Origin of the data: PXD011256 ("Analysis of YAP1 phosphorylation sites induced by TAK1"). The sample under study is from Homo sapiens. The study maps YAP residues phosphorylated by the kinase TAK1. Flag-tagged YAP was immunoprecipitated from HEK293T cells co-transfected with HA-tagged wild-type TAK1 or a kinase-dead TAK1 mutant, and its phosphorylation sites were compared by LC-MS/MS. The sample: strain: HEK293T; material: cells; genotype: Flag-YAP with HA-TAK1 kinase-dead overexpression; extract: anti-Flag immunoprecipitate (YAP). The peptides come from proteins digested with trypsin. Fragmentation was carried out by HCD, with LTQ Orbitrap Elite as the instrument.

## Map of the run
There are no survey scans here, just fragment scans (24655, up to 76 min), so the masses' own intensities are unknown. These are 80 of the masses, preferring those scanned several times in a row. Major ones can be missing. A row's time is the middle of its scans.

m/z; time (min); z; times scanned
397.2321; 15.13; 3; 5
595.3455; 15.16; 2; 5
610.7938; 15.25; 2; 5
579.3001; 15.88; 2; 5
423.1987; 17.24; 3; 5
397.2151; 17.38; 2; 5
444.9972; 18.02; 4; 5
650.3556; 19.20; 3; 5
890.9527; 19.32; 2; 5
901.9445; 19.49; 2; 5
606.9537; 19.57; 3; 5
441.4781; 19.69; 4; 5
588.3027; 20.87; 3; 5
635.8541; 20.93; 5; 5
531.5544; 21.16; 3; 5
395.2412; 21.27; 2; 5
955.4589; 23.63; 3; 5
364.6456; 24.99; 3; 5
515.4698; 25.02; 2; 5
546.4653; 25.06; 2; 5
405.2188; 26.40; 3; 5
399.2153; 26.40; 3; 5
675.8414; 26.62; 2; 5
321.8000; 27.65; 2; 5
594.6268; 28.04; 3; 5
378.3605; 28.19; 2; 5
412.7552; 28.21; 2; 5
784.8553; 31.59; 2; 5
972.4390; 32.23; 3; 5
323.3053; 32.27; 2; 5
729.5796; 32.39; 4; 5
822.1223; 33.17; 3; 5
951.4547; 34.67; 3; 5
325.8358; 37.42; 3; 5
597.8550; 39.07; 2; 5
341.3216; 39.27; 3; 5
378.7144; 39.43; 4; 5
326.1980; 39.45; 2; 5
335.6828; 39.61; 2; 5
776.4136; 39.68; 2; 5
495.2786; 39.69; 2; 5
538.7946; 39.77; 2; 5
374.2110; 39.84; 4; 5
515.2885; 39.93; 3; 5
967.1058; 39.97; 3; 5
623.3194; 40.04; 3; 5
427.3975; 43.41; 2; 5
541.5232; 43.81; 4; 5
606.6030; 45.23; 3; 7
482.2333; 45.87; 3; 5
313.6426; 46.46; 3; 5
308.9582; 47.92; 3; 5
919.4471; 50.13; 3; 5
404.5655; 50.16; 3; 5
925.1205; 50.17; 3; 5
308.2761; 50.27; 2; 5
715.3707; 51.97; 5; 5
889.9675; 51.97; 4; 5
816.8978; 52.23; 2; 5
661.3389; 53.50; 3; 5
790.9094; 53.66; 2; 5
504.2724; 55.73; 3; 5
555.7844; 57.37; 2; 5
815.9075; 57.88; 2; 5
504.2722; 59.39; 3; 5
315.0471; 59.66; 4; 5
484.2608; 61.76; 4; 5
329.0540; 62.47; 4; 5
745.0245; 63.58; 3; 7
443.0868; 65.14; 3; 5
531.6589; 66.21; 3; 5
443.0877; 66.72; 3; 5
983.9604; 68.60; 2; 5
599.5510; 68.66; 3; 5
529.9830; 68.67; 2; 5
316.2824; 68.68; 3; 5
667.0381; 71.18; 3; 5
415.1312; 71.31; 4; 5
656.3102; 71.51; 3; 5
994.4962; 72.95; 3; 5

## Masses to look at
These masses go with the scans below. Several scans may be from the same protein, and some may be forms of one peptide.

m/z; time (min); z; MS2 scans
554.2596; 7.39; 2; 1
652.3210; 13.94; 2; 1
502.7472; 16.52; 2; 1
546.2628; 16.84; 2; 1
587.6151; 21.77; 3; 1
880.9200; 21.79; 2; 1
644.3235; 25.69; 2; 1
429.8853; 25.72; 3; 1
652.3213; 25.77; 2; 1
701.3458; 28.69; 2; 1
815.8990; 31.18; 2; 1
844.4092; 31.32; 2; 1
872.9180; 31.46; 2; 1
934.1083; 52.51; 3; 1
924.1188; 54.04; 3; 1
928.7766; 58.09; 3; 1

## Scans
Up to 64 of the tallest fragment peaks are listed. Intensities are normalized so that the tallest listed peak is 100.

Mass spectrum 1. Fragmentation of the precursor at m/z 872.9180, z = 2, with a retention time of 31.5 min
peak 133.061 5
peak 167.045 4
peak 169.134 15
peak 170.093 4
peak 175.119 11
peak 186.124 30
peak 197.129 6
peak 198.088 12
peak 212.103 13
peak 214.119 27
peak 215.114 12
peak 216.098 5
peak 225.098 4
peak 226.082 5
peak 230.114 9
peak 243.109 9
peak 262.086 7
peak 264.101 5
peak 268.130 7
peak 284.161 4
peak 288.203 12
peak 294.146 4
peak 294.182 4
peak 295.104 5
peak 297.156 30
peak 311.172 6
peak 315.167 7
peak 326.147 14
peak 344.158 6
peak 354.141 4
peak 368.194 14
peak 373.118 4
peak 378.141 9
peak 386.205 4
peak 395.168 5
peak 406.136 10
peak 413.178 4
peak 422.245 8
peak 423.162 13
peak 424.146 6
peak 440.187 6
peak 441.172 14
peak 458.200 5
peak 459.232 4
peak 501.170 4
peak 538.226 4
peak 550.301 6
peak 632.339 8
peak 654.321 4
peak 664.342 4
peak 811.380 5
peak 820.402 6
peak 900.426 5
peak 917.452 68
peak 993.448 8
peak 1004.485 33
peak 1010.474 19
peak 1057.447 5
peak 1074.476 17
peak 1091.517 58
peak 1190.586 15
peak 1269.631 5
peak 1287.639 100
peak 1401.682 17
Best hit: GGTQNPVSSPGMSQELR
Confidence: 0.99
Not ruled out: none
Protein: Transcriptional coactivator YAP1 (YAP1, P46937)
What each peak is:
peak 133.061 5 ?
peak 167.045 4 ?
peak 169.134 15 int. PV-28
peak 170.093 4 ?
peak 175.119 11 y1
peak 186.124 30 ?
peak 197.129 6 int. PV
peak 198.088 12 b3-18
peak 212.103 13 int. NP
peak 214.119 27 ?
peak 215.114 12 int. QN-28
peak 216.098 5 b3
peak 225.098 4 ?
peak 226.082 5 ?
peak 230.114 9 int. TQ
peak 243.109 9 int. QN
peak 262.086 7 ?
peak 264.101 5 ?
peak 268.130 7 ?
peak 284.161 4 int. PVS
peak 288.203 12 y2
peak 294.146 4 ?
peak 294.182 4 ?
peak 295.104 5 ?
peak 297.156 30 ?
peak 311.172 6 int. NPV
peak 315.167 7 ?
peak 326.147 14 b4-18
peak 344.158 6 b4
peak 354.141 4 ?
peak 368.194 14 ?
peak 373.118 4 ?
peak 378.141 9 ?
peak 386.205 4 ?
peak 395.168 5 ?
peak 406.136 10 ?
peak 413.178 4 ?
peak 422.245 8 ?
peak 423.162 13 ?
peak 424.146 6 ?
peak 440.187 6 b5-18
peak 441.172 14 b5-17
peak 458.200 5 b5
peak 459.232 4 y8^2
peak 501.170 4 ?
peak 538.226 4 b6-17
peak 550.301 6 ?
peak 632.339 8 y5
peak 654.321 4 b7
peak 664.342 4 ?
peak 811.380 5 ?
peak 820.402 6 y7
peak 900.426 5 y8-17
peak 917.452 68 y8
peak 993.448 8 ?
peak 1004.485 33 y9
peak 1010.474 19 ?
peak 1057.447 5 ?
peak 1074.476 17 ?
peak 1091.517 58 y10
peak 1190.586 15 y11
peak 1269.631 5 y12-18
peak 1287.639 100 y12
peak 1401.682 17 y13

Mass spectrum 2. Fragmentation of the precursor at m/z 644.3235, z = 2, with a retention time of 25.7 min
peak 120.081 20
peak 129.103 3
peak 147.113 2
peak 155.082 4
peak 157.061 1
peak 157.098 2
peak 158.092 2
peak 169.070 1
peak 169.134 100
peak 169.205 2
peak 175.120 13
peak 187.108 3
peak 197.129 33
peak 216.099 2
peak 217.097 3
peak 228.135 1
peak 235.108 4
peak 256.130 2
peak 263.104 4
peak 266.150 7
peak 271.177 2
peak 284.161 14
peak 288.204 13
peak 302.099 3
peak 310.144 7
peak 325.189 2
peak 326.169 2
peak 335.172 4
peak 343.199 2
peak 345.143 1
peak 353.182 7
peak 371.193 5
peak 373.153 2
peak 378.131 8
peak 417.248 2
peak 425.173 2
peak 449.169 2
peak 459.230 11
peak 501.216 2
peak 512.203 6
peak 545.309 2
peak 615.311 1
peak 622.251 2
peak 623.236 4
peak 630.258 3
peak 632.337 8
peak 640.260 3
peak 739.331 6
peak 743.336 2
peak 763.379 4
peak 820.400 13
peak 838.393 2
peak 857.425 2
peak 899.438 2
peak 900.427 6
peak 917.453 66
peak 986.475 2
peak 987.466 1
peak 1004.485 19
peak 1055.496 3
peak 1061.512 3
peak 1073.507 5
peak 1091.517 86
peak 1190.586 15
Compared with scan 1, this peptide measures about 457.19 Da lighter. Shared peaks include that scan's y2, y5, y7, y8, y8^2, y9, y10 and y11. Moved by the same mass: scan 1's b7 to 197.129 (b2 here).
Best hit: PVSSPGMSQELR
Confidence: 0.99
Not ruled out: none
Protein: Transcriptional coactivator YAP1 (YAP1, P46937)
What each peak is:
peak 120.081 20 ?
peak 129.103 3 ?
peak 147.113 2 ?
peak 155.082 4 int. PG
peak 157.061 1 ?
peak 157.098 2 ?
peak 158.092 2 y1-17
peak 169.070 1 ?
peak 169.134 100 a2
peak 169.205 2 ?
peak 175.120 13 y1
peak 187.108 3 int. VS
peak 197.129 33 b2
peak 216.099 2 int. SQ
peak 217.097 3 ?
peak 228.135 1 ?
peak 235.108 4 ?
peak 256.130 2 ?
peak 263.104 4 ?
peak 266.150 7 b3-18
peak 271.177 2 y2-17
peak 284.161 14 b3
peak 288.204 13 y2
peak 302.099 3 ?
peak 310.144 7 ?
peak 325.189 2 ?
peak 326.169 2 ?
peak 335.172 4 ?
peak 343.199 2 a4
peak 345.143 1 int. SQE
peak 353.182 7 b4-18
peak 371.193 5 b4
peak 373.153 2 int. SPGM
peak 378.131 8 ?
peak 417.248 2 y3
peak 425.173 2 ?
peak 449.169 2 ?
peak 459.230 11 y8^2
peak 501.216 2 int. PGMSQ
peak 512.203 6 ?
peak 545.309 2 y4
peak 615.311 1 y5-17
peak 622.251 2 ?
peak 623.236 4 ?
peak 630.258 3 int. PGMSQE
peak 632.337 8 y5
peak 640.260 3 ?
peak 739.331 6 ?
peak 743.336 2 b8
peak 763.379 4 y6
peak 820.400 13 y7
peak 838.393 2 ?
peak 857.425 2 ?
peak 899.438 2 y8-18
peak 900.427 6 y8-17
peak 917.453 66 y8
peak 986.475 2 y9-18
peak 987.466 1 y9-17
peak 1004.485 19 y9
peak 1055.496 3 ?
peak 1061.512 3 ?
peak 1073.507 5 y10-18
peak 1091.517 86 y10
peak 1190.586 15 y11

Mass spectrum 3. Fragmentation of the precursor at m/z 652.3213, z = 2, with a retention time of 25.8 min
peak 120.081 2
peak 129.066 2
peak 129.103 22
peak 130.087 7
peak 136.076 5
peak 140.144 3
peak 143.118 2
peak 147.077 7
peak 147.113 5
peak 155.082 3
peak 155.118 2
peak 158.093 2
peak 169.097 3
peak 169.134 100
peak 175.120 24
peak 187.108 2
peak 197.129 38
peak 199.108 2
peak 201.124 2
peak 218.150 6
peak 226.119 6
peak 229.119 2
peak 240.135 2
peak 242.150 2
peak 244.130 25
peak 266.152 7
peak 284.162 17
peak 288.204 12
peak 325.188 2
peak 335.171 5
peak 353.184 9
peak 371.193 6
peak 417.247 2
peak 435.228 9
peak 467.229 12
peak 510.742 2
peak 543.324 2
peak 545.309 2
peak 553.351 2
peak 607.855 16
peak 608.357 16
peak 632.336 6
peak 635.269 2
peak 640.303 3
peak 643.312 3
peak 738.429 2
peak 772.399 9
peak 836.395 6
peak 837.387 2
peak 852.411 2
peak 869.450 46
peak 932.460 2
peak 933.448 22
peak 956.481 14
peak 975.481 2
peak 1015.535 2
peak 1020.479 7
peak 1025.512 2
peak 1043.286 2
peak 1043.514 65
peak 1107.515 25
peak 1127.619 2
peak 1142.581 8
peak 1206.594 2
Compared with scan 2, this peptide measures about 16.00 Da heavier. Shared peaks include that scan's b2, b3, b4, y1, y2, y3, y4 and y5. Moved by the same mass, divided by the ion's charge: scan 2's y7 to 836.395, y8 to 933.448, y8^2 to 467.229, y9 to 1020.479, y10 to 1107.515.
Best hit: PVSSPGM(+15.99)SQELR
Confidence: 0.99
Not ruled out: none
Protein: Transcriptional coactivator YAP1 (YAP1, P46937)
What each peak is:
peak 120.081 2 ?
peak 129.066 2 ?
peak 129.103 22 ?
peak 130.087 7 ?
peak 136.076 5 ?
peak 140.144 3 ?
peak 143.118 2 ?
peak 147.077 7 ?
peak 147.113 5 ?
peak 155.082 3 int. PG
peak 155.118 2 ?
peak 158.093 2 y1-17
peak 169.097 3 int. VS-18
peak 169.134 100 a2
peak 175.120 24 y1
peak 187.108 2 int. VS
peak 197.129 38 b2
peak 199.108 2 ?
peak 201.124 2 ?
peak 218.150 6 ?
peak 226.119 6 ?
peak 229.119 2 ?
peak 240.135 2 ?
peak 242.150 2 ?
peak 244.130 25 ?
peak 266.152 7 b3-18
peak 284.162 17 b3
peak 288.204 12 y2
peak 325.188 2 ?
peak 335.171 5 ?
peak 353.184 9 b4-18
peak 371.193 6 b4
peak 417.247 2 y3
peak 435.228 9 y8-64^2
peak 467.229 12 y8^2
peak 510.742 2 y9^2
peak 543.324 2 ?
peak 545.309 2 y4
peak 553.351 2 ?
peak 607.855 16 ?
peak 608.357 16 ?
peak 632.336 6 y5
peak 635.269 2 ?
peak 640.303 3 ?
peak 643.312 3 prec-18^2
peak 738.429 2 ?
peak 772.399 9 y7-64
peak 836.395 6 y7
peak 837.387 2 ?
peak 852.411 2 ?
peak 869.450 46 y8-64
peak 932.460 2 ?
peak 933.448 22 y8
peak 956.481 14 y9-64
peak 975.481 2 ?
peak 1015.535 2 ?
peak 1020.479 7 y9
peak 1025.512 2 ?
peak 1043.286 2 ?
peak 1043.514 65 y10-64
peak 1107.515 25 y10
peak 1127.619 2 ?
peak 1142.581 8 y11-64
peak 1206.594 2 ?

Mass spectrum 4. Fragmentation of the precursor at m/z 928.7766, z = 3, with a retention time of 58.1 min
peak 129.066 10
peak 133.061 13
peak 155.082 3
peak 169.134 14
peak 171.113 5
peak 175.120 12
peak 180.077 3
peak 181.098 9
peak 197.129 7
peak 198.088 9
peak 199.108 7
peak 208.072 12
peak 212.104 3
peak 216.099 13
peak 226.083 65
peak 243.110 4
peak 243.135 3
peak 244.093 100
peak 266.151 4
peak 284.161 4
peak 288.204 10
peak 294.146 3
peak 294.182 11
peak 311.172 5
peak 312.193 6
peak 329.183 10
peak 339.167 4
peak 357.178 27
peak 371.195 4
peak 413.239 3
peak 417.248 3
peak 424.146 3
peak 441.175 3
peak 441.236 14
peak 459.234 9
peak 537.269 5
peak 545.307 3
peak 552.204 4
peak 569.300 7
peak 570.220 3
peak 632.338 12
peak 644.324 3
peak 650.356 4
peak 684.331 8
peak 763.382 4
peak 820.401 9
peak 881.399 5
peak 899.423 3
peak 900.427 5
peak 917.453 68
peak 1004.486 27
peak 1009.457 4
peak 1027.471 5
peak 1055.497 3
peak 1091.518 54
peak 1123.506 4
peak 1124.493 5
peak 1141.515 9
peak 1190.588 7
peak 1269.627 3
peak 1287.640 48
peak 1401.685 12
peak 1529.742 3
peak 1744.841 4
Relative to scan 1, this peptide measures about 1039.49 Da heavier. The peaks in common include that scan's y7, y8, y8^2, y9, y10, y11, y12 and y13.
Best hit: (+27.99)-SQLPTLEQDGGTQNPVSSPGMSQELR
Confidence: 0.80
Not ruled out: S(+27.99)QLPTLEQDGGTQNPVSSPGMSQELR (0.05)
The doubt is over which residue is modified.
Protein: Transcriptional coactivator YAP1 (YAP1, P46937)
What each peak is (top candidate):
peak 129.066 10 ?
peak 133.061 13 ?
peak 155.082 3 int. PG
peak 169.134 14 int. PV-28
peak 171.113 5 int. PT-28
peak 175.120 12 y1
peak 180.077 3 ?
peak 181.098 9 int. PT-18
peak 197.129 7 int. PV
peak 198.088 9 ?
peak 199.108 7 int. PT
peak 208.072 12 ?
peak 212.104 3 int. NP
peak 216.099 13 a2
peak 226.083 65 b2-18
peak 243.110 4 int. QN
peak 243.135 3 int. LE
peak 244.093 100 b2
peak 266.151 4 int. PVS-18
peak 284.161 4 int. PVS
peak 288.204 10 y2
peak 294.146 3 ?
peak 294.182 11 int. LPT-18
peak 311.172 5 int. NPV
peak 312.193 6 int. LPT
peak 329.183 10 a3
peak 339.167 4 b3-18
peak 357.178 27 b3
peak 371.195 4 int. LEQ
peak 413.239 3 ?
peak 417.248 3 y3
peak 424.146 3 ?
peak 441.175 3 ?
peak 441.236 14 int. PTLE
peak 459.234 9 y8^2
peak 537.269 5 b5-18
peak 545.307 3 y4
peak 552.204 4 ?
peak 569.300 7 ?
peak 570.220 3 ?
peak 632.338 12 y5
peak 644.324 3 y12^2
peak 650.356 4 b6-18
peak 684.331 8 ?
peak 763.382 4 y6
peak 820.401 9 y7
peak 881.399 5 ?
peak 899.423 3 ?
peak 900.427 5 y8-17
peak 917.453 68 y8
peak 1004.486 27 y9
peak 1009.457 4 ?
peak 1027.471 5 ?
peak 1055.497 3 ?
peak 1091.518 54 y10
peak 1123.506 4 ?
peak 1124.493 5 ?
peak 1141.515 9 ?
peak 1190.588 7 y11
peak 1269.627 3 y12-18
peak 1287.640 48 y12
peak 1401.685 12 y13
peak 1529.742 3 y14
peak 1744.841 4 y17

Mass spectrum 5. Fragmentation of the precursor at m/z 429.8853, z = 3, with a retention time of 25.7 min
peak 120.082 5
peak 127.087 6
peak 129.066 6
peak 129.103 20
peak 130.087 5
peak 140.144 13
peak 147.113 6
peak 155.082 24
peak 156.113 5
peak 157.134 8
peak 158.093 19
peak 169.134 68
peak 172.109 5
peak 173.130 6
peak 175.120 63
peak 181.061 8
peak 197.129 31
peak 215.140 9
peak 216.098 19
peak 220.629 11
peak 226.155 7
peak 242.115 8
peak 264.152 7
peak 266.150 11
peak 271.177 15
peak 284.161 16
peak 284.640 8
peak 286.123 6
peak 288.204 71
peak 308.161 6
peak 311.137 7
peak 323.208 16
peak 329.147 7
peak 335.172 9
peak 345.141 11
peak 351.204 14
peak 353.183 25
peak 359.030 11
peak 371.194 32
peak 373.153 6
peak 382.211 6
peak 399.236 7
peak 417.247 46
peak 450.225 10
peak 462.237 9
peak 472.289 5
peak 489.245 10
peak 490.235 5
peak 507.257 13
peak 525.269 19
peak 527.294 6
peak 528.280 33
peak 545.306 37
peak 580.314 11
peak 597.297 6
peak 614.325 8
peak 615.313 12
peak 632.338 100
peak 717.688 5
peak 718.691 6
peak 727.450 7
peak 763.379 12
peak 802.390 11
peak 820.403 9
The same neutral mass as scan 2, in a different charge state and at about the same time. The peaks in common include scan 2's b4, y1, y2, y3, y4, y5, y6 and y7.
Best hit: PVSSPGMSQELR
Confidence: 0.99
Not ruled out: none
Protein: Transcriptional coactivator YAP1 (YAP1, P46937)
What each peak is:
peak 120.082 5 ?
peak 127.087 6 int. PG-28
peak 129.066 6 ?
peak 129.103 20 ?
peak 130.087 5 ?
peak 140.144 13 ?
peak 147.113 6 ?
peak 155.082 24 int. PG
peak 156.113 5 ?
peak 157.134 8 ?
peak 158.093 19 y1-17
peak 169.134 68 a2
peak 172.109 5 ?
peak 173.130 6 ?
peak 175.120 63 y1
peak 181.061 8 ?
peak 197.129 31 b2
peak 215.140 9 ?
peak 216.098 19 int. SQ
peak 220.629 11 ?
peak 226.155 7 ?
peak 242.115 8 int. SPG
peak 264.152 7 y4-18^2
peak 266.150 11 b3-18
peak 271.177 15 y2-17
peak 284.161 16 b3
peak 284.640 8 ?
peak 286.123 6 int. PGM
peak 288.204 71 y2
peak 308.161 6 y5-17^2
peak 311.137 7 ?
peak 323.208 16 ?
peak 329.147 7 int. SSPG
peak 335.172 9 ?
peak 345.141 11 int. SQE
peak 351.204 14 ?
peak 353.183 25 b4-18
peak 359.030 11 ?
peak 371.194 32 b4
peak 373.153 6 int. SPGM
peak 382.211 6 ?
peak 399.236 7 y3-18
peak 417.247 46 y3
peak 450.225 10 y8-18^2
peak 462.237 9 ?
peak 472.289 5 ?
peak 489.245 10 ?
peak 490.235 5 ?
peak 507.257 13 b6-18
peak 525.269 19 b6
peak 527.294 6 y4-18
peak 528.280 33 y4-17
peak 545.306 37 y4
peak 580.314 11 ?
peak 597.297 6 ?
peak 614.325 8 y5-18
peak 615.313 12 y5-17
peak 632.338 100 y5
peak 717.688 5 ?
peak 718.691 6 ?
peak 727.450 7 ?
peak 763.379 12 y6
peak 802.390 11 y7-18
peak 820.403 9 y7

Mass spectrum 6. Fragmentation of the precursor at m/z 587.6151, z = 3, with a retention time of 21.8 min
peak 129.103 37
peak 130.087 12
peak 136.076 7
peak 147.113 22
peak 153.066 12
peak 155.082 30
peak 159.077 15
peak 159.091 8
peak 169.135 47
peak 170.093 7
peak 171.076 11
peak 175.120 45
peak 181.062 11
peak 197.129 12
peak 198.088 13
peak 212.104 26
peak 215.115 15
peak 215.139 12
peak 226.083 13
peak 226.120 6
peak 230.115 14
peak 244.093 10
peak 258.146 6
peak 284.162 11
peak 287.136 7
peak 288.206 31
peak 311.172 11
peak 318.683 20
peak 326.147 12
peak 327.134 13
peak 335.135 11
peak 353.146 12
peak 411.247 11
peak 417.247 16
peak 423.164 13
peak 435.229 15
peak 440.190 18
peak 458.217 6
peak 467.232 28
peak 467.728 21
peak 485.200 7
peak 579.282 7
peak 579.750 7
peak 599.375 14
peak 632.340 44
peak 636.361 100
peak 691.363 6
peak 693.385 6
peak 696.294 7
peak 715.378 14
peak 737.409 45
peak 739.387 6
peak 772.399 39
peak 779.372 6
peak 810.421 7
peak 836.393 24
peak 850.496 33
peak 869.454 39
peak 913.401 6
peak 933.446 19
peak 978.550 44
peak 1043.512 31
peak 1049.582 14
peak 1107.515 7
Compared with scan 1, the neutral mass is about 16.00 Da heavier. The peaks in common include scan 1's y1, y2 and y5. Shifted by that mass, divided by the ion's charge: that scan's y7 to 836.393, y8 to 933.446, y8^2 to 467.232, y10 to 1107.515.
Best hit: GGTQNPVSSPGM(+15.99)SQELR
Confidence: 0.99
Not ruled out: none
Protein: Transcriptional coactivator YAP1 (YAP1, P46937)
What each peak is:
peak 129.103 37 ?
peak 130.087 12 ?
peak 136.076 7 ?
peak 147.113 22 ?
peak 153.066 12 ?
peak 155.082 30 ?
peak 159.077 15 ?
peak 159.091 8 ?
peak 169.135 47 ?
peak 170.093 7 ?
peak 171.076 11 ?
peak 175.120 45 y1
peak 181.062 11 ?
peak 197.129 12 ?
peak 198.088 13 b3-18
peak 212.104 26 ?
peak 215.115 15 ?
peak 215.139 12 ?
peak 226.083 13 ?
peak 226.120 6 ?
peak 230.115 14 ?
peak 244.093 10 ?
peak 258.146 6 ?
peak 284.162 11 int. PVS
peak 287.136 7 int. GTQ
peak 288.206 31 y2
peak 311.172 11 int. NPV
peak 318.683 20 ?
peak 326.147 12 b4-18
peak 327.134 13 b4-17
peak 335.135 11 ?
peak 353.146 12 ?
peak 411.247 11 ?
peak 417.247 16 y3
peak 423.164 13 ?
peak 435.229 15 y8-64^2
peak 440.190 18 b5-18
peak 458.217 6 y8-18^2
peak 467.232 28 y8^2
peak 467.728 21 ?
peak 485.200 7 ?
peak 579.282 7 ?
peak 579.750 7 ?
peak 599.375 14 ?
peak 632.340 44 y5
peak 636.361 100 ?
peak 691.363 6 ?
peak 693.385 6 ?
peak 696.294 7 ?
peak 715.378 14 y6-64
peak 737.409 45 ?
peak 739.387 6 ?
peak 772.399 39 y7-64
peak 779.372 6 y6
peak 810.421 7 ?
peak 836.393 24 y7
peak 850.496 33 ?
peak 869.454 39 y8-64
peak 913.401 6 ?
peak 933.446 19 y8
peak 978.550 44 ?
peak 1043.512 31 y10-64
peak 1049.582 14 ?
peak 1107.515 7 y10

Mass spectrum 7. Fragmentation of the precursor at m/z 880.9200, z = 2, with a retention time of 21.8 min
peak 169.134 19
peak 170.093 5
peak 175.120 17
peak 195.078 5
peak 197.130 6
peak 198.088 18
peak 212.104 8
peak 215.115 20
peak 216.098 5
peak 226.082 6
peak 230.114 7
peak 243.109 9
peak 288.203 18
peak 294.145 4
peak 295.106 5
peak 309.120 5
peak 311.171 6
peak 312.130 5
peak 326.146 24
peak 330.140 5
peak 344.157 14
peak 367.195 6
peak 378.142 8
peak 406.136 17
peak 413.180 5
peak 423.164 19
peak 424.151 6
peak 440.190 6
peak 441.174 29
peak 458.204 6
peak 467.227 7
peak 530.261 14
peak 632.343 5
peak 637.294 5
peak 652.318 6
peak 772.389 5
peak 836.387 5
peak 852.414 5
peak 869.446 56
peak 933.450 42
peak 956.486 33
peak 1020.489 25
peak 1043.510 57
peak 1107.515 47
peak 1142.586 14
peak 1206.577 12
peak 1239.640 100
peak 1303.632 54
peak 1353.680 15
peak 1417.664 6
Same neutral mass as scan 6, at another charge and at about the same time. Recurring here: that scan's y1, y2, y5, y7, y8, y8^2 and y10.
Best hit: GGTQNPVSSPGM(+15.99)SQELR
Confidence: 0.95
Not ruled out: GGTQNPVSSP(+15.99)GMSQELR (0.05)
The doubt is over which residue is modified.
Protein: Transcriptional coactivator YAP1 (YAP1, P46937)
What each peak is (top candidate):
peak 169.134 19 int. PV-28
peak 170.093 5 ?
peak 175.120 17 y1
peak 195.078 5 ?
peak 197.130 6 int. PV
peak 198.088 18 b3-18
peak 212.104 8 int. NP
peak 215.115 20 int. QN-28
peak 216.098 5 b3
peak 226.082 6 ?
peak 230.114 7 int. TQ
peak 243.109 9 int. QN
peak 288.203 18 y2
peak 294.145 4 ?
peak 295.106 5 ?
peak 309.120 5 ?
peak 311.171 6 int. NPV
peak 312.130 5 ?
peak 326.146 24 b4-18
peak 330.140 5 ?
peak 344.157 14 b4
peak 367.195 6 ?
peak 378.142 8 ?
peak 406.136 17 ?
peak 413.180 5 ?
peak 423.164 19 ?
peak 424.151 6 ?
peak 440.190 6 b5-18
peak 441.174 29 b5-17
peak 458.204 6 b5
peak 467.227 7 y8^2
peak 530.261 14 ?
peak 632.343 5 y5
peak 637.294 5 b7-17
peak 652.318 6 y12^2
peak 772.389 5 ?
peak 836.387 5 y7
peak 852.414 5 y16^2
peak 869.446 56 y8-64
peak 933.450 42 y8
peak 956.486 33 y9-64
peak 1020.489 25 y9
peak 1043.510 57 y10-64
peak 1107.515 47 y10
peak 1142.586 14 y11-64
peak 1206.577 12 y11
peak 1239.640 100 y12-64
peak 1303.632 54 y12
peak 1353.680 15 y13-64
peak 1417.664 6 y13

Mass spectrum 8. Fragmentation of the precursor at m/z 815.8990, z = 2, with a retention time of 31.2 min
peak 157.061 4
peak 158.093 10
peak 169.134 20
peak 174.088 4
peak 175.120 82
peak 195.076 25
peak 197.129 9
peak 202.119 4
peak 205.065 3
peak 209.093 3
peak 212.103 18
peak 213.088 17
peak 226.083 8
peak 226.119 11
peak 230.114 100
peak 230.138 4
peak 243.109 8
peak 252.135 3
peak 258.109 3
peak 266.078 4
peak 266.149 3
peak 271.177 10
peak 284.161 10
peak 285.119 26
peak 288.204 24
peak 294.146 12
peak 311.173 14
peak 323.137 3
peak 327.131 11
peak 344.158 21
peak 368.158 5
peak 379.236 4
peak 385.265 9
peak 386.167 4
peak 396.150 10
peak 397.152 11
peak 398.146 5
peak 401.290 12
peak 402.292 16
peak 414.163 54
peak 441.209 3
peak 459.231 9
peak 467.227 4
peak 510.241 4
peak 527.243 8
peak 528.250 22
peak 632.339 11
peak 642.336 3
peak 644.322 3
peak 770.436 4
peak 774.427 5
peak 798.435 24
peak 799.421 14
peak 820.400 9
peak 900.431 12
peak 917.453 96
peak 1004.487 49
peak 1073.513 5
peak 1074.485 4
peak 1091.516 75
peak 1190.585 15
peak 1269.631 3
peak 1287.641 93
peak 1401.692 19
Relative to scan 1, the neutral mass is about 114.04 Da lighter. The peaks in common include that scan's y7, y8, y8^2, y9, y10, y11, y12 and y13. Shifted by that mass: that scan's b4 to 230.114 (b2 here), b5 to 344.158 (b3 here).
Best hit: TQNPVSSPGMSQELR
Confidence: 0.99
Not ruled out: none
Protein: Transcriptional coactivator YAP1 (YAP1, P46937)
What each peak is:
peak 157.061 4 ?
peak 158.093 10 y1-17
peak 169.134 20 int. PV-28
peak 174.088 4 ?
peak 175.120 82 y1
peak 195.076 25 ?
peak 197.129 9 int. PV
peak 202.119 4 a2
peak 205.065 3 ?
peak 209.093 3 ?
peak 212.103 18 b2-18
peak 213.088 17 b2-17
peak 226.083 8 ?
peak 226.119 11 ?
peak 230.114 100 b2
peak 230.138 4 ?
peak 243.109 8 int. QN
peak 252.135 3 ?
peak 258.109 3 int. QE
peak 266.078 4 ?
peak 266.149 3 int. PVS-18
peak 271.177 10 y2-17
peak 284.161 10 int. PVS
peak 285.119 26 ?
peak 288.204 24 y2
peak 294.146 12 ?
peak 311.173 14 int. NPV
peak 323.137 3 ?
peak 327.131 11 b3-17
peak 344.158 21 b3
peak 368.158 5 ?
peak 379.236 4 ?
peak 385.265 9 ?
peak 386.167 4 ?
peak 396.150 10 ?
peak 397.152 11 ?
peak 398.146 5 ?
peak 401.290 12 ?
peak 402.292 16 ?
peak 414.163 54 ?
peak 441.209 3 b4
peak 459.231 9 y8^2
peak 467.227 4 ?
peak 510.241 4 ?
peak 527.243 8 ?
peak 528.250 22 ?
peak 632.339 11 y5
peak 642.336 3 ?
peak 644.322 3 y12^2
peak 770.436 4 ?
peak 774.427 5 ?
peak 798.435 24 ?
peak 799.421 14 ?
peak 820.400 9 y7
peak 900.431 12 y8-17
peak 917.453 96 y8
peak 1004.487 49 y9
peak 1073.513 5 y10-18
peak 1074.485 4 y10-17
peak 1091.516 75 y10
peak 1190.585 15 y11
peak 1269.631 3 y12-18
peak 1287.641 93 y12
peak 1401.692 19 y13

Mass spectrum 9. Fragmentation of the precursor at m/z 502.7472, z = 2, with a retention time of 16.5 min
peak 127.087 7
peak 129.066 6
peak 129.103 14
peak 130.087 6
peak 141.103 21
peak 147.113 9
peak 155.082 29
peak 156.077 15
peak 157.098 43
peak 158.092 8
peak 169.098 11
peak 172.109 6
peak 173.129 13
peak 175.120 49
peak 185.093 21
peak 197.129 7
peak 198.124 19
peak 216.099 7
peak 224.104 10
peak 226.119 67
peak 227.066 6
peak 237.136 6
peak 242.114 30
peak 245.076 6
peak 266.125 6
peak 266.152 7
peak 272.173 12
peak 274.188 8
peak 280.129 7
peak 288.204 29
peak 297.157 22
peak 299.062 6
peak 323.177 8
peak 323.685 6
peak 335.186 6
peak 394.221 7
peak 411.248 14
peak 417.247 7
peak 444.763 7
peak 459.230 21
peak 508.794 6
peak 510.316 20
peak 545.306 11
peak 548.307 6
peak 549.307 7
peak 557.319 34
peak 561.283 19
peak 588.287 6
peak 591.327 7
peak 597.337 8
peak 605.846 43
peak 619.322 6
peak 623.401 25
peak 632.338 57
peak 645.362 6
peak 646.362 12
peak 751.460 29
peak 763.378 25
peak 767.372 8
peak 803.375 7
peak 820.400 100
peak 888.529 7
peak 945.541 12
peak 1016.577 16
Against scan 2, this peptide measures about 283.15 Da lighter. Shared peaks include that scan's y1, y2, y3, y4, y5, y6, y7 and y8^2.
Best hit: SPGMSQELR
Confidence: 0.99
Not ruled out: none
Protein: Transcriptional coactivator YAP1 (YAP1, P46937)
What each peak is:
peak 127.087 7 ?
peak 129.066 6 ?
peak 129.103 14 ?
peak 130.087 6 ?
peak 141.103 21 ?
peak 147.113 9 ?
peak 155.082 29 ?
peak 156.077 15 ?
peak 157.098 43 a2
peak 158.092 8 y1-17
peak 169.098 11 ?
peak 172.109 6 ?
peak 173.129 13 ?
peak 175.120 49 y1
peak 185.093 21 b2
peak 197.129 7 ?
peak 198.124 19 ?
peak 216.099 7 ?
peak 224.104 10 b3-18
peak 226.119 67 ?
peak 227.066 6 ?
peak 237.136 6 ?
peak 242.114 30 b3
peak 245.076 6 ?
peak 266.125 6 ?
peak 266.152 7 ?
peak 272.173 12 ?
peak 274.188 8 ?
peak 280.129 7 ?
peak 288.204 29 y2
peak 297.157 22 ?
peak 299.062 6 ?
peak 323.177 8 ?
peak 323.685 6 ?
peak 335.186 6 ?
peak 394.221 7 ?
peak 411.248 14 ?
peak 417.247 7 y3
peak 444.763 7 ?
peak 459.230 21 y8^2
peak 508.794 6 ?
peak 510.316 20 ?
peak 545.306 11 y4
peak 548.307 6 ?
peak 549.307 7 ?
peak 557.319 34 ?
peak 561.283 19 ?
peak 588.287 6 ?
peak 591.327 7 ?
peak 597.337 8 ?
peak 605.846 43 ?
peak 619.322 6 ?
peak 623.401 25 ?
peak 632.338 57 y5
peak 645.362 6 ?
peak 646.362 12 ?
peak 751.460 29 ?
peak 763.378 25 y6
peak 767.372 8 ?
peak 803.375 7 y7-17
peak 820.400 100 y7
peak 888.529 7 ?
peak 945.541 12 ?
peak 1016.577 16 ?

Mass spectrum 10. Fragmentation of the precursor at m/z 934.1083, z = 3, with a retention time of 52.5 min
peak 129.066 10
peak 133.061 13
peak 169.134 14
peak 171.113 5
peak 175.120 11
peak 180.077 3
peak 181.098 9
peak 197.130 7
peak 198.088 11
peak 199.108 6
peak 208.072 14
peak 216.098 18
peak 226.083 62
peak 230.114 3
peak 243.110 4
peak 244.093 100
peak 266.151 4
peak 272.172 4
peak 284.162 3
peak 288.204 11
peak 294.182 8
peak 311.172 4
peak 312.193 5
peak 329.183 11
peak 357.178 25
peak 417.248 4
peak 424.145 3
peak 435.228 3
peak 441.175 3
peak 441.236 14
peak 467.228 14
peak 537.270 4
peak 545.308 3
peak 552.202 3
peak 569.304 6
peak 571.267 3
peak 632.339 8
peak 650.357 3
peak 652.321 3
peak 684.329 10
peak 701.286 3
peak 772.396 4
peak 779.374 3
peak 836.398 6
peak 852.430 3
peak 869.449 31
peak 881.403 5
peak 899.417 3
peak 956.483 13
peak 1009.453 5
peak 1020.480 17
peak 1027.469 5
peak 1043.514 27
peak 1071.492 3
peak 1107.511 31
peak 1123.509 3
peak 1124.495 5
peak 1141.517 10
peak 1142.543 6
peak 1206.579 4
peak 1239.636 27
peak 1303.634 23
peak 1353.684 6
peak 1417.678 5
Against scan 7, the neutral mass is about 1039.48 Da heavier. Shared peaks include that scan's y7, y8^2, y9, y10, y11, y12, y12^2 and y13.
Best hit: (+27.99)-SQLPTLEQDGGTQNPVSSPGM(+15.99)SQELR
Confidence: 0.75
Not ruled out: SQLPT(+27.99)LEQDGGTQNPVSSPGM(+15.99)SQELR (0.10)
The doubt is over which residue is modified.
Protein: Transcriptional coactivator YAP1 (YAP1, P46937)
What each peak is (top candidate):
peak 129.066 10 ?
peak 133.061 13 ?
peak 169.134 14 int. PV-28
peak 171.113 5 int. PT-28
peak 175.120 11 y1
peak 180.077 3 ?
peak 181.098 9 int. PT-18
peak 197.130 7 int. PV
peak 198.088 11 ?
peak 199.108 6 int. PT
peak 208.072 14 ?
peak 216.098 18 a2
peak 226.083 62 b2-18
peak 230.114 3 int. TQ
peak 243.110 4 int. QN
peak 244.093 100 b2
peak 266.151 4 int. PVS-18
peak 272.172 4 ?
peak 284.162 3 int. PVS
peak 288.204 11 y2
peak 294.182 8 int. LPT-18
peak 311.172 4 int. NPV
peak 312.193 5 int. LPT
peak 329.183 11 a3
peak 357.178 25 b3
peak 417.248 4 y3
peak 424.145 3 ?
peak 435.228 3 y8-64^2
peak 441.175 3 ?
peak 441.236 14 int. PTLE
peak 467.228 14 y8^2
peak 537.270 4 b5-18
peak 545.308 3 y4
peak 552.202 3 ?
peak 569.304 6 ?
peak 571.267 3 ?
peak 632.339 8 y5
peak 650.357 3 b6-18
peak 652.321 3 y12^2
peak 684.329 10 ?
peak 701.286 3 ?
peak 772.396 4 y7-64
peak 779.374 3 y6
peak 836.398 6 y7
peak 852.430 3 ?
peak 869.449 31 y8-64
peak 881.403 5 ?
peak 899.417 3 ?
peak 956.483 13 y9-64
peak 1009.453 5 ?
peak 1020.480 17 y9
peak 1027.469 5 ?
peak 1043.514 27 y10-64
peak 1071.492 3 ?
peak 1107.511 31 y10
peak 1123.509 3 ?
peak 1124.495 5 ?
peak 1141.517 10 ?
peak 1142.543 6 ?
peak 1206.579 4 y11
peak 1239.636 27 y12-64
peak 1303.634 23 y12
peak 1353.684 6 y13-64
peak 1417.678 5 y13

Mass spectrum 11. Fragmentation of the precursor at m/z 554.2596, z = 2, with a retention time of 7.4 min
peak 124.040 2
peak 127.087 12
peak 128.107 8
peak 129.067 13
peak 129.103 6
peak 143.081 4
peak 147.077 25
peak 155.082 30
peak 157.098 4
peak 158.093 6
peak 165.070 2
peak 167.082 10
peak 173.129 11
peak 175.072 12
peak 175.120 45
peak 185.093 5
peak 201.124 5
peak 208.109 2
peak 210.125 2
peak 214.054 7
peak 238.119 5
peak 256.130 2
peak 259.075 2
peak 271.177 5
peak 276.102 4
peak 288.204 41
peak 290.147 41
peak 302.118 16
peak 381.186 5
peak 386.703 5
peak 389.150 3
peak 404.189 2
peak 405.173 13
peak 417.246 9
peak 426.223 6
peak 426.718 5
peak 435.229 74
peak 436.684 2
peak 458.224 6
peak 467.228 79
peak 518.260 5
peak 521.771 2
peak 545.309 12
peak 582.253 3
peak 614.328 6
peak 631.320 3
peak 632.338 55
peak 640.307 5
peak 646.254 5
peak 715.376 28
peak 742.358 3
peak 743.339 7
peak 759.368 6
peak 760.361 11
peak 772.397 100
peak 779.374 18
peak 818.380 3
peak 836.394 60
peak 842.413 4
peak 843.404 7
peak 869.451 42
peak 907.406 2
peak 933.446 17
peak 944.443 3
Against scan 3, the neutral mass is about 196.12 Da lighter. Shared peaks include scan 3's y1, y2, y3, y4, y5, y7, y8 and y8^2. Moved by the same mass: that scan's b4 to 175.072 (b2 here).
Best hit: SSPGM(+15.99)SQELR
Confidence: 0.99
Not ruled out: none
Protein: Transcriptional coactivator YAP1 (YAP1, P46937)
What each peak is:
peak 124.040 2 ?
peak 127.087 12 int. PG-28
peak 128.107 8 ?
peak 129.067 13 ?
peak 129.103 6 ?
peak 143.081 4 ?
peak 147.077 25 a2
peak 155.082 30 int. PG
peak 157.098 4 int. SP-28
peak 158.093 6 y1-17
peak 165.070 2 ?
peak 167.082 10 int. SP-18
peak 173.129 11 ?
peak 175.072 12 b2
peak 175.120 45 y1
peak 185.093 5 int. SP
peak 201.124 5 ?
peak 208.109 2 ?
peak 210.125 2 ?
peak 214.054 7 ?
peak 238.119 5 ?
peak 256.130 2 ?
peak 259.075 2 ?
peak 271.177 5 y2-17
peak 276.102 4 ?
peak 288.204 41 y2
peak 290.147 41 ?
peak 302.118 16 int. PGM(+15.99)
peak 381.186 5 y6-18^2
peak 386.703 5 ?
peak 389.150 3 int. SPGM(+15.99)
peak 404.189 2 ?
peak 405.173 13 ?
peak 417.246 9 y3
peak 426.223 6 ?
peak 426.718 5 ?
peak 435.229 74 y8-64^2
peak 436.684 2 ?
peak 458.224 6 y8-18^2
peak 467.228 79 y8^2
peak 518.260 5 ?
peak 521.771 2 ?
peak 545.309 12 y4
peak 582.253 3 ?
peak 614.328 6 y5-18
peak 631.320 3 ?
peak 632.338 55 y5
peak 640.307 5 ?
peak 646.254 5 int. PGM(+15.99)SQE
peak 715.376 28 y6-64
peak 742.358 3 ?
peak 743.339 7 ?
peak 759.368 6 ?
peak 760.361 11 ?
peak 772.397 100 y7-64
peak 779.374 18 y6
peak 818.380 3 y7-18
peak 836.394 60 y7
peak 842.413 4 ?
peak 843.404 7 ?
peak 869.451 42 y8-64
peak 907.406 2 ?
peak 933.446 17 y8
peak 944.443 3 ?

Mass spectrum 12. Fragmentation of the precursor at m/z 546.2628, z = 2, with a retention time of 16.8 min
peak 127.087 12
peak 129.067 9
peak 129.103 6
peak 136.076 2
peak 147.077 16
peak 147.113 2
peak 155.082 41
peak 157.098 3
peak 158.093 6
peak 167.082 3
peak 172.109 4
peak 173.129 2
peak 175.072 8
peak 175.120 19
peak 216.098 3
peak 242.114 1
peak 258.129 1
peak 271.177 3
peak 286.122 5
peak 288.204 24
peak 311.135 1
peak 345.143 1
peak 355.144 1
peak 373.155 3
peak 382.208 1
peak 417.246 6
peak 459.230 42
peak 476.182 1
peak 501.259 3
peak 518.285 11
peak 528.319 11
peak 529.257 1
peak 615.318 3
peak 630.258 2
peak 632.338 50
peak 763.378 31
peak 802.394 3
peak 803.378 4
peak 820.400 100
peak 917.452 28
Compared with scan 11, this peptide measures about 15.99 Da lighter. The peaks in common include scan 11's b2, y1, y2, y3 and y5. Moved by the same mass, divided by the ion's charge: scan 11's y6 to 763.378, y7 to 820.400, y8 to 917.452, y8^2 to 459.230.
Best hit: SSPGMSQELR
Confidence: 0.99
Not ruled out: none
Protein: Transcriptional coactivator YAP1 (YAP1, P46937)
What each peak is:
peak 127.087 12 int. PG-28
peak 129.067 9 ?
peak 129.103 6 ?
peak 136.076 2 ?
peak 147.077 16 a2
peak 147.113 2 ?
peak 155.082 41 int. PG
peak 157.098 3 ?
peak 158.093 6 y1-17
peak 167.082 3 ?
peak 172.109 4 ?
peak 173.129 2 ?
peak 175.072 8 b2
peak 175.120 19 y1
peak 216.098 3 int. SQ
peak 242.114 1 int. SPG
peak 258.129 1 ?
peak 271.177 3 y2-17
peak 286.122 5 int. PGM
peak 288.204 24 y2
peak 311.135 1 b4-18
peak 345.143 1 int. SQE
peak 355.144 1 ?
peak 373.155 3 int. SPGM
peak 382.208 1 ?
peak 417.246 6 y3
peak 459.230 42 y8^2
peak 476.182 1 int. MSQE
peak 501.259 3 ?
peak 518.285 11 ?
peak 528.319 11 ?
peak 529.257 1 ?
peak 615.318 3 ?
peak 630.258 2 int. PGMSQE
peak 632.338 50 y5
peak 763.378 31 y6
peak 802.394 3 y7-18
peak 803.378 4 y7-17
peak 820.400 100 y7
peak 917.452 28 y8

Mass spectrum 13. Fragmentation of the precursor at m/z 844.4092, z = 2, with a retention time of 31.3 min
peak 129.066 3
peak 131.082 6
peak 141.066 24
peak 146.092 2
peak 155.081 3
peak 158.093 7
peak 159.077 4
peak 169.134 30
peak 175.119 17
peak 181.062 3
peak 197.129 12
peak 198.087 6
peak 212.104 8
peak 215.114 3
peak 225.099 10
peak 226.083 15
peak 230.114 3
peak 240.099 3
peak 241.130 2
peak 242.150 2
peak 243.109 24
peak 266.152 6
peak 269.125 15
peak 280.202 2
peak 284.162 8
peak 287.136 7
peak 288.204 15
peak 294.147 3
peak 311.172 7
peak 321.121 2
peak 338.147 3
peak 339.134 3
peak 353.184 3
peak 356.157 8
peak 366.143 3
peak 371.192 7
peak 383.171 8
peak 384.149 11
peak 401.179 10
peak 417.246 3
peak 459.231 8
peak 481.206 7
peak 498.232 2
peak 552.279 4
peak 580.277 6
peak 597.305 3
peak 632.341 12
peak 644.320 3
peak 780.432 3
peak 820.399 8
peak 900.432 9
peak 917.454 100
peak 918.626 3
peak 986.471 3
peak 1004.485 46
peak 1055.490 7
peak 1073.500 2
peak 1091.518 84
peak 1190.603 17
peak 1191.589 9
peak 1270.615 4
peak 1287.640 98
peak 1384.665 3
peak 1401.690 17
Against scan 1, the neutral mass is about 57.02 Da lighter. Recurring here: that scan's y5, y7, y8, y8^2, y9, y10, y12 and y13. Moved by the same mass: that scan's b3 to 159.077 (b2 here), b4 to 287.136 (b3 here), b5 to 401.179 (b4 here), b7 to 597.305 (b6 here).
Best hit: GTQNPVSSPGMSQELR
Confidence: 0.99
Not ruled out: none
Protein: Transcriptional coactivator YAP1 (YAP1, P46937)
What each peak is:
peak 129.066 3 ?
peak 131.082 6 a2
peak 141.066 24 b2-18
peak 146.092 2 ?
peak 155.081 3 int. PG
peak 158.093 7 y1-17
peak 159.077 4 b2
peak 169.134 30 int. PV-28
peak 175.119 17 y1
peak 181.062 3 ?
peak 197.129 12 int. PV
peak 198.087 6 ?
peak 212.104 8 int. NP
peak 215.114 3 int. QN-28
peak 225.099 10 ?
peak 226.083 15 ?
peak 230.114 3 int. TQ
peak 240.099 3 ?
peak 241.130 2 ?
peak 242.150 2 ?
peak 243.109 24 int. QN
peak 266.152 6 int. PVS-18
peak 269.125 15 b3-18
peak 280.202 2 ?
peak 284.162 8 int. PVS
peak 287.136 7 b3
peak 288.204 15 y2
peak 294.147 3 ?
peak 311.172 7 int. NPV
peak 321.121 2 ?
peak 338.147 3 ?
peak 339.134 3 ?
peak 353.184 3 int. QEL-18
peak 356.157 8 ?
peak 366.143 3 ?
peak 371.192 7 int. QEL
peak 383.171 8 b4-18
peak 384.149 11 b4-17
peak 401.179 10 b4
peak 417.246 3 y3
peak 459.231 8 y8^2
peak 481.206 7 b5-17
peak 498.232 2 b5
peak 552.279 4 ?
peak 580.277 6 b6-17
peak 597.305 3 b6
peak 632.341 12 y5
peak 644.320 3 y12^2
peak 780.432 3 ?
peak 820.399 8 y7
peak 900.432 9 y8-17
peak 917.454 100 y8
peak 918.626 3 ?
peak 986.471 3 y9-18
peak 1004.485 46 y9
peak 1055.490 7 ?
peak 1073.500 2 y10-18
peak 1091.518 84 y10
peak 1190.603 17 ?
peak 1191.589 9 ?
peak 1270.615 4 y12-17
peak 1287.640 98 y12
peak 1384.665 3 y13-17
peak 1401.690 17 y13

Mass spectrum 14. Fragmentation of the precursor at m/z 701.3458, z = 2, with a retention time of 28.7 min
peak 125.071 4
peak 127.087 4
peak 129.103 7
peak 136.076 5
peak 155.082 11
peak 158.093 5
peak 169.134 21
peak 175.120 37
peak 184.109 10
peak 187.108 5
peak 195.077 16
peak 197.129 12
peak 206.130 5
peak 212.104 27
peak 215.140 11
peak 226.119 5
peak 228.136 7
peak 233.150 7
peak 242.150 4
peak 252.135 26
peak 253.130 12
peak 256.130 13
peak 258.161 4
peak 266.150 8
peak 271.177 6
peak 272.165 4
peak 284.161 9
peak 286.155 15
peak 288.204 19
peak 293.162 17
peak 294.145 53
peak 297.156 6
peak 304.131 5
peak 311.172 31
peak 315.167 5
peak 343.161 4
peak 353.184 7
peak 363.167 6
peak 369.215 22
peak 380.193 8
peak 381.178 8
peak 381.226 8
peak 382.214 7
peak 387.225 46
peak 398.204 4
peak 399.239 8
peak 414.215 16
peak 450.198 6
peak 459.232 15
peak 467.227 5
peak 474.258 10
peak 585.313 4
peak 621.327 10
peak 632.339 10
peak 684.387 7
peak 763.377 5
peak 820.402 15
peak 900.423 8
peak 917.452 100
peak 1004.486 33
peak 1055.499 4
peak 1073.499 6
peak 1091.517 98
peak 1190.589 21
Against scan 5, the neutral mass is about 114.04 Da heavier. The peaks in common include scan 5's y1, y2, y5, y6 and y7. Moved by the same mass: scan 5's b2 to 311.172 (b3 here), b3 to 398.204 (b4 here).
Best hit: NPVSSPGMSQELR
Confidence: 0.99
Not ruled out: none
Protein: Transcriptional coactivator YAP1 (YAP1, P46937)
What each peak is:
peak 125.071 4 ?
peak 127.087 4 int. PG-28
peak 129.103 7 ?
peak 136.076 5 ?
peak 155.082 11 int. PG
peak 158.093 5 y1-17
peak 169.134 21 int. PV-28
peak 175.120 37 y1
peak 184.109 10 a2
peak 187.108 5 int. VS
peak 195.077 16 b2-17
peak 197.129 12 int. PV
peak 206.130 5 ?
peak 212.104 27 b2
peak 215.140 11 ?
peak 226.119 5 ?
peak 228.136 7 ?
peak 233.150 7 ?
peak 242.150 4 ?
peak 252.135 26 ?
peak 253.130 12 ?
peak 256.130 13 ?
peak 258.161 4 ?
peak 266.150 8 int. PVS-18
peak 271.177 6 y2-17
peak 272.165 4 ?
peak 284.161 9 int. PVS
peak 286.155 15 ?
peak 288.204 19 y2
peak 293.162 17 b3-18
peak 294.145 53 b3-17
peak 297.156 6 ?
peak 304.131 5 ?
peak 311.172 31 b3
peak 315.167 5 ?
peak 343.161 4 ?
peak 353.184 7 ?
peak 363.167 6 ?
peak 369.215 22 ?
peak 380.193 8 b4-18
peak 381.178 8 b4-17
peak 381.226 8 ?
peak 382.214 7 ?
peak 387.225 46 ?
peak 398.204 4 b4
peak 399.239 8 y3-18
peak 414.215 16 ?
peak 450.198 6 ?
peak 459.232 15 y8^2
peak 467.227 5 b5-18
peak 474.258 10 ?
peak 585.313 4 ?
peak 621.327 10 ?
peak 632.339 10 y5
peak 684.387 7 ?
peak 763.377 5 y6
peak 820.402 15 y7
peak 900.423 8 y8-17
peak 917.452 100 y8
peak 1004.486 33 y9
peak 1055.499 4 ?
peak 1073.499 6 y10-18
peak 1091.517 98 y10
peak 1190.589 21 y11

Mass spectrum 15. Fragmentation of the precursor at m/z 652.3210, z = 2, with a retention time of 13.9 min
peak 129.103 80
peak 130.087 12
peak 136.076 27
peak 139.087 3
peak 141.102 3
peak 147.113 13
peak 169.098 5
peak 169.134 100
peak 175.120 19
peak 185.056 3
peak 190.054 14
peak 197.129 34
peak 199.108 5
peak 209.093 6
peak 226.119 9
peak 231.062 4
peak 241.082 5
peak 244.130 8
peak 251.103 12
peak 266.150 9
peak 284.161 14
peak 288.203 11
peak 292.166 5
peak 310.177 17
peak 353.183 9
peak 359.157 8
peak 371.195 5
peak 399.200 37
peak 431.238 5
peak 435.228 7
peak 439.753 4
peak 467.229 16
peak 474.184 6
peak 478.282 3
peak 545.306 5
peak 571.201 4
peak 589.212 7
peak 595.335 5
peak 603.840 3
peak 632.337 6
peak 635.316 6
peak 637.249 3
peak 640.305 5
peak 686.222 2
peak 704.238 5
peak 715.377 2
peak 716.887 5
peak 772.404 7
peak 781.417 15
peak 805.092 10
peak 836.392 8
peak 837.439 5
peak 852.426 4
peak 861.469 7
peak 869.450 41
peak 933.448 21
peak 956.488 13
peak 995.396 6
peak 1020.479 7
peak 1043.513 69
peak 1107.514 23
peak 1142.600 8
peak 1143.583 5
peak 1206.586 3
Same precursor as scan 3, but 12 min earlier. Shared peaks include that scan's y2, y4, y5, y7, y8, y8^2, y9 and y10.
Best hit: PVSSPGM(+15.99)SQELR
Confidence: 0.98
Not ruled out: none
Protein: Transcriptional coactivator YAP1 (YAP1, P46937)
What each peak is:
peak 129.103 80 ?
peak 130.087 12 ?
peak 136.076 27 ?
peak 139.087 3 ?
peak 141.102 3 ?
peak 147.113 13 ?
peak 169.098 5 ?
peak 169.134 100 a2
peak 175.120 19 y1
peak 185.056 3 ?
peak 190.054 14 ?
peak 197.129 34 b2
peak 199.108 5 ?
peak 209.093 6 ?
peak 226.119 9 ?
peak 231.062 4 ?
peak 241.082 5 ?
peak 244.130 8 ?
peak 251.103 12 ?
peak 266.150 9 b3-18
peak 284.161 14 b3
peak 288.203 11 y2
peak 292.166 5 ?
peak 310.177 17 ?
peak 353.183 9 b4-18
peak 359.157 8 ?
peak 371.195 5 b4
peak 399.200 37 ?
peak 431.238 5 ?
peak 435.228 7 y8-64^2
peak 439.753 4 ?
peak 467.229 16 y8^2
peak 474.184 6 ?
peak 478.282 3 ?
peak 545.306 5 y4
peak 571.201 4 ?
peak 589.212 7 ?
peak 595.335 5 ?
peak 603.840 3 ?
peak 632.337 6 y5
peak 635.316 6 ?
peak 637.249 3 ?
peak 640.305 5 ?
peak 686.222 2 ?
peak 704.238 5 ?
peak 715.377 2 y6-64
peak 716.887 5 ?
peak 772.404 7 ?
peak 781.417 15 ?
peak 805.092 10 ?
peak 836.392 8 y7
peak 837.439 5 ?
peak 852.426 4 ?
peak 861.469 7 ?
peak 869.450 41 y8-64
peak 933.448 21 y8
peak 956.488 13 y9-64
peak 995.396 6 ?
peak 1020.479 7 y9
peak 1043.513 69 y10-64
peak 1107.514 23 y10
peak 1142.600 8 ?
peak 1143.583 5 ?
peak 1206.586 3 y11

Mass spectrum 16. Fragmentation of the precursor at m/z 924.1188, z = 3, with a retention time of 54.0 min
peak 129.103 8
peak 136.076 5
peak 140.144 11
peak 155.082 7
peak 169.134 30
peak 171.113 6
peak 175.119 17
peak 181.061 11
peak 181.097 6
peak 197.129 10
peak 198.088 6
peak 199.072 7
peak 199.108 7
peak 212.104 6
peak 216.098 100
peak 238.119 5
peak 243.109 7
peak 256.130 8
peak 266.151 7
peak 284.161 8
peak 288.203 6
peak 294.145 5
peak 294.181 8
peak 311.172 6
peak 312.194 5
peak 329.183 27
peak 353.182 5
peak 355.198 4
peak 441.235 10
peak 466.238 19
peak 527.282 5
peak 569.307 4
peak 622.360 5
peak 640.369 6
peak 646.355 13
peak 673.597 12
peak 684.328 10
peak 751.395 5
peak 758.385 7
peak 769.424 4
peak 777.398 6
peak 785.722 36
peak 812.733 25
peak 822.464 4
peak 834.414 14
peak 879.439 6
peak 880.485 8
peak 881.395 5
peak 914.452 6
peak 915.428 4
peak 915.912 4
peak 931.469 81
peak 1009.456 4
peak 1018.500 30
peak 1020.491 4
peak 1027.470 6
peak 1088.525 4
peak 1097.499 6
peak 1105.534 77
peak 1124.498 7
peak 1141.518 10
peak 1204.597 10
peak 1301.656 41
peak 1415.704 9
Best hit: SQLPTLEQDGGTQNPVSSPGMSQE(+14.02)LR
Confidence: 0.85
Not ruled out: none
Protein: Transcriptional coactivator YAP1 (YAP1, P46937)
What each peak is:
peak 129.103 8 ?
peak 136.076 5 ?
peak 140.144 11 ?
peak 155.082 7 int. PG
peak 169.134 30 int. PV-28
peak 171.113 6 int. PT-28
peak 175.119 17 y1
peak 181.061 11 ?
peak 181.097 6 int. PT-18
peak 197.129 10 int. PV
peak 198.088 6 b2-18
peak 199.072 7 b2-17
peak 199.108 7 int. PT
peak 212.104 6 int. NP
peak 216.098 100 b2
peak 238.119 5 ?
peak 243.109 7 int. QN
peak 256.130 8 ?
peak 266.151 7 int. PVS-18
peak 284.161 8 int. PVS
peak 288.203 6 y2
peak 294.145 5 ?
peak 294.181 8 int. LPT-18
peak 311.172 6 b3-18
peak 312.194 5 int. LPT
peak 329.183 27 b3
peak 353.182 5 ?
peak 355.198 4 ?
peak 441.235 10 int. PTLE
peak 466.238 19 y8^2
peak 527.282 5 b5
peak 569.307 4 ?
peak 622.360 5 b6-18
peak 640.369 6 b6
peak 646.355 13 y5
peak 673.597 12 ?
peak 684.328 10 ?
peak 751.395 5 b7-18
peak 758.385 7 ?
peak 769.424 4 ?
peak 777.398 6 y6
peak 785.722 36 ?
peak 812.733 25 ?
peak 822.464 4 ?
peak 834.414 14 y7
peak 879.439 6 ?
peak 880.485 8 ?
peak 881.395 5 ?
peak 914.452 6 ?
peak 915.428 4 ?
peak 915.912 4 ?
peak 931.469 81 y8
peak 1009.456 4 ?
peak 1018.500 30 y9
peak 1020.491 4 ?
peak 1027.470 6 ?
peak 1088.525 4 ?
peak 1097.499 6 ?
peak 1105.534 77 y10
peak 1124.498 7 ?
peak 1141.518 10 ?
peak 1204.597 10 y11
peak 1301.656 41 y12
peak 1415.704 9 y13

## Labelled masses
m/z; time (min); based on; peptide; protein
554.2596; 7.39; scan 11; SSPGM(+15.99)SQELR; YAP1
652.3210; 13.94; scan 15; PVSSPGM(+15.99)SQELR; YAP1
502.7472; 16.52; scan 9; SPGMSQELR; YAP1
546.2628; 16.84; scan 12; SSPGMSQELR; YAP1
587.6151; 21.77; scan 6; GGTQNPVSSPGM(+15.99)SQELR; YAP1
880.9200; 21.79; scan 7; GGTQNPVSSPGM(+15.99)SQELR (site uncertain); YAP1
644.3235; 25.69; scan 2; PVSSPGMSQELR; YAP1
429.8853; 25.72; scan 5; PVSSPGMSQELR; YAP1
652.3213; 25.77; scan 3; PVSSPGM(+15.99)SQELR; YAP1
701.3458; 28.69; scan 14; NPVSSPGMSQELR; YAP1
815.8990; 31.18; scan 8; TQNPVSSPGMSQELR; YAP1
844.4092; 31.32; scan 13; GTQNPVSSPGMSQELR; YAP1
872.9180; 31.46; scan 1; GGTQNPVSSPGMSQELR; YAP1
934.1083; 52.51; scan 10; (+27.99)-SQLPTLEQDGGTQNPVSSPGM(+15.99)SQELR (site uncertain); YAP1
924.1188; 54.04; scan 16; SQLPTLEQDGGTQNPVSSPGMSQE(+14.02)LR; YAP1
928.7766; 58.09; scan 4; (+27.99)-SQLPTLEQDGGTQNPVSSPGMSQELR (site uncertain); YAP1

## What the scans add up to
- Scans 1, 2, 3, 4, 5, 6, 7, 8, 9, 10, 11, 12, 13, 14, 15 and 16: 8 peptides of Transcriptional coactivator YAP1 (YAP1, P46937). These scans cover residues 350-375 of its 504 residues.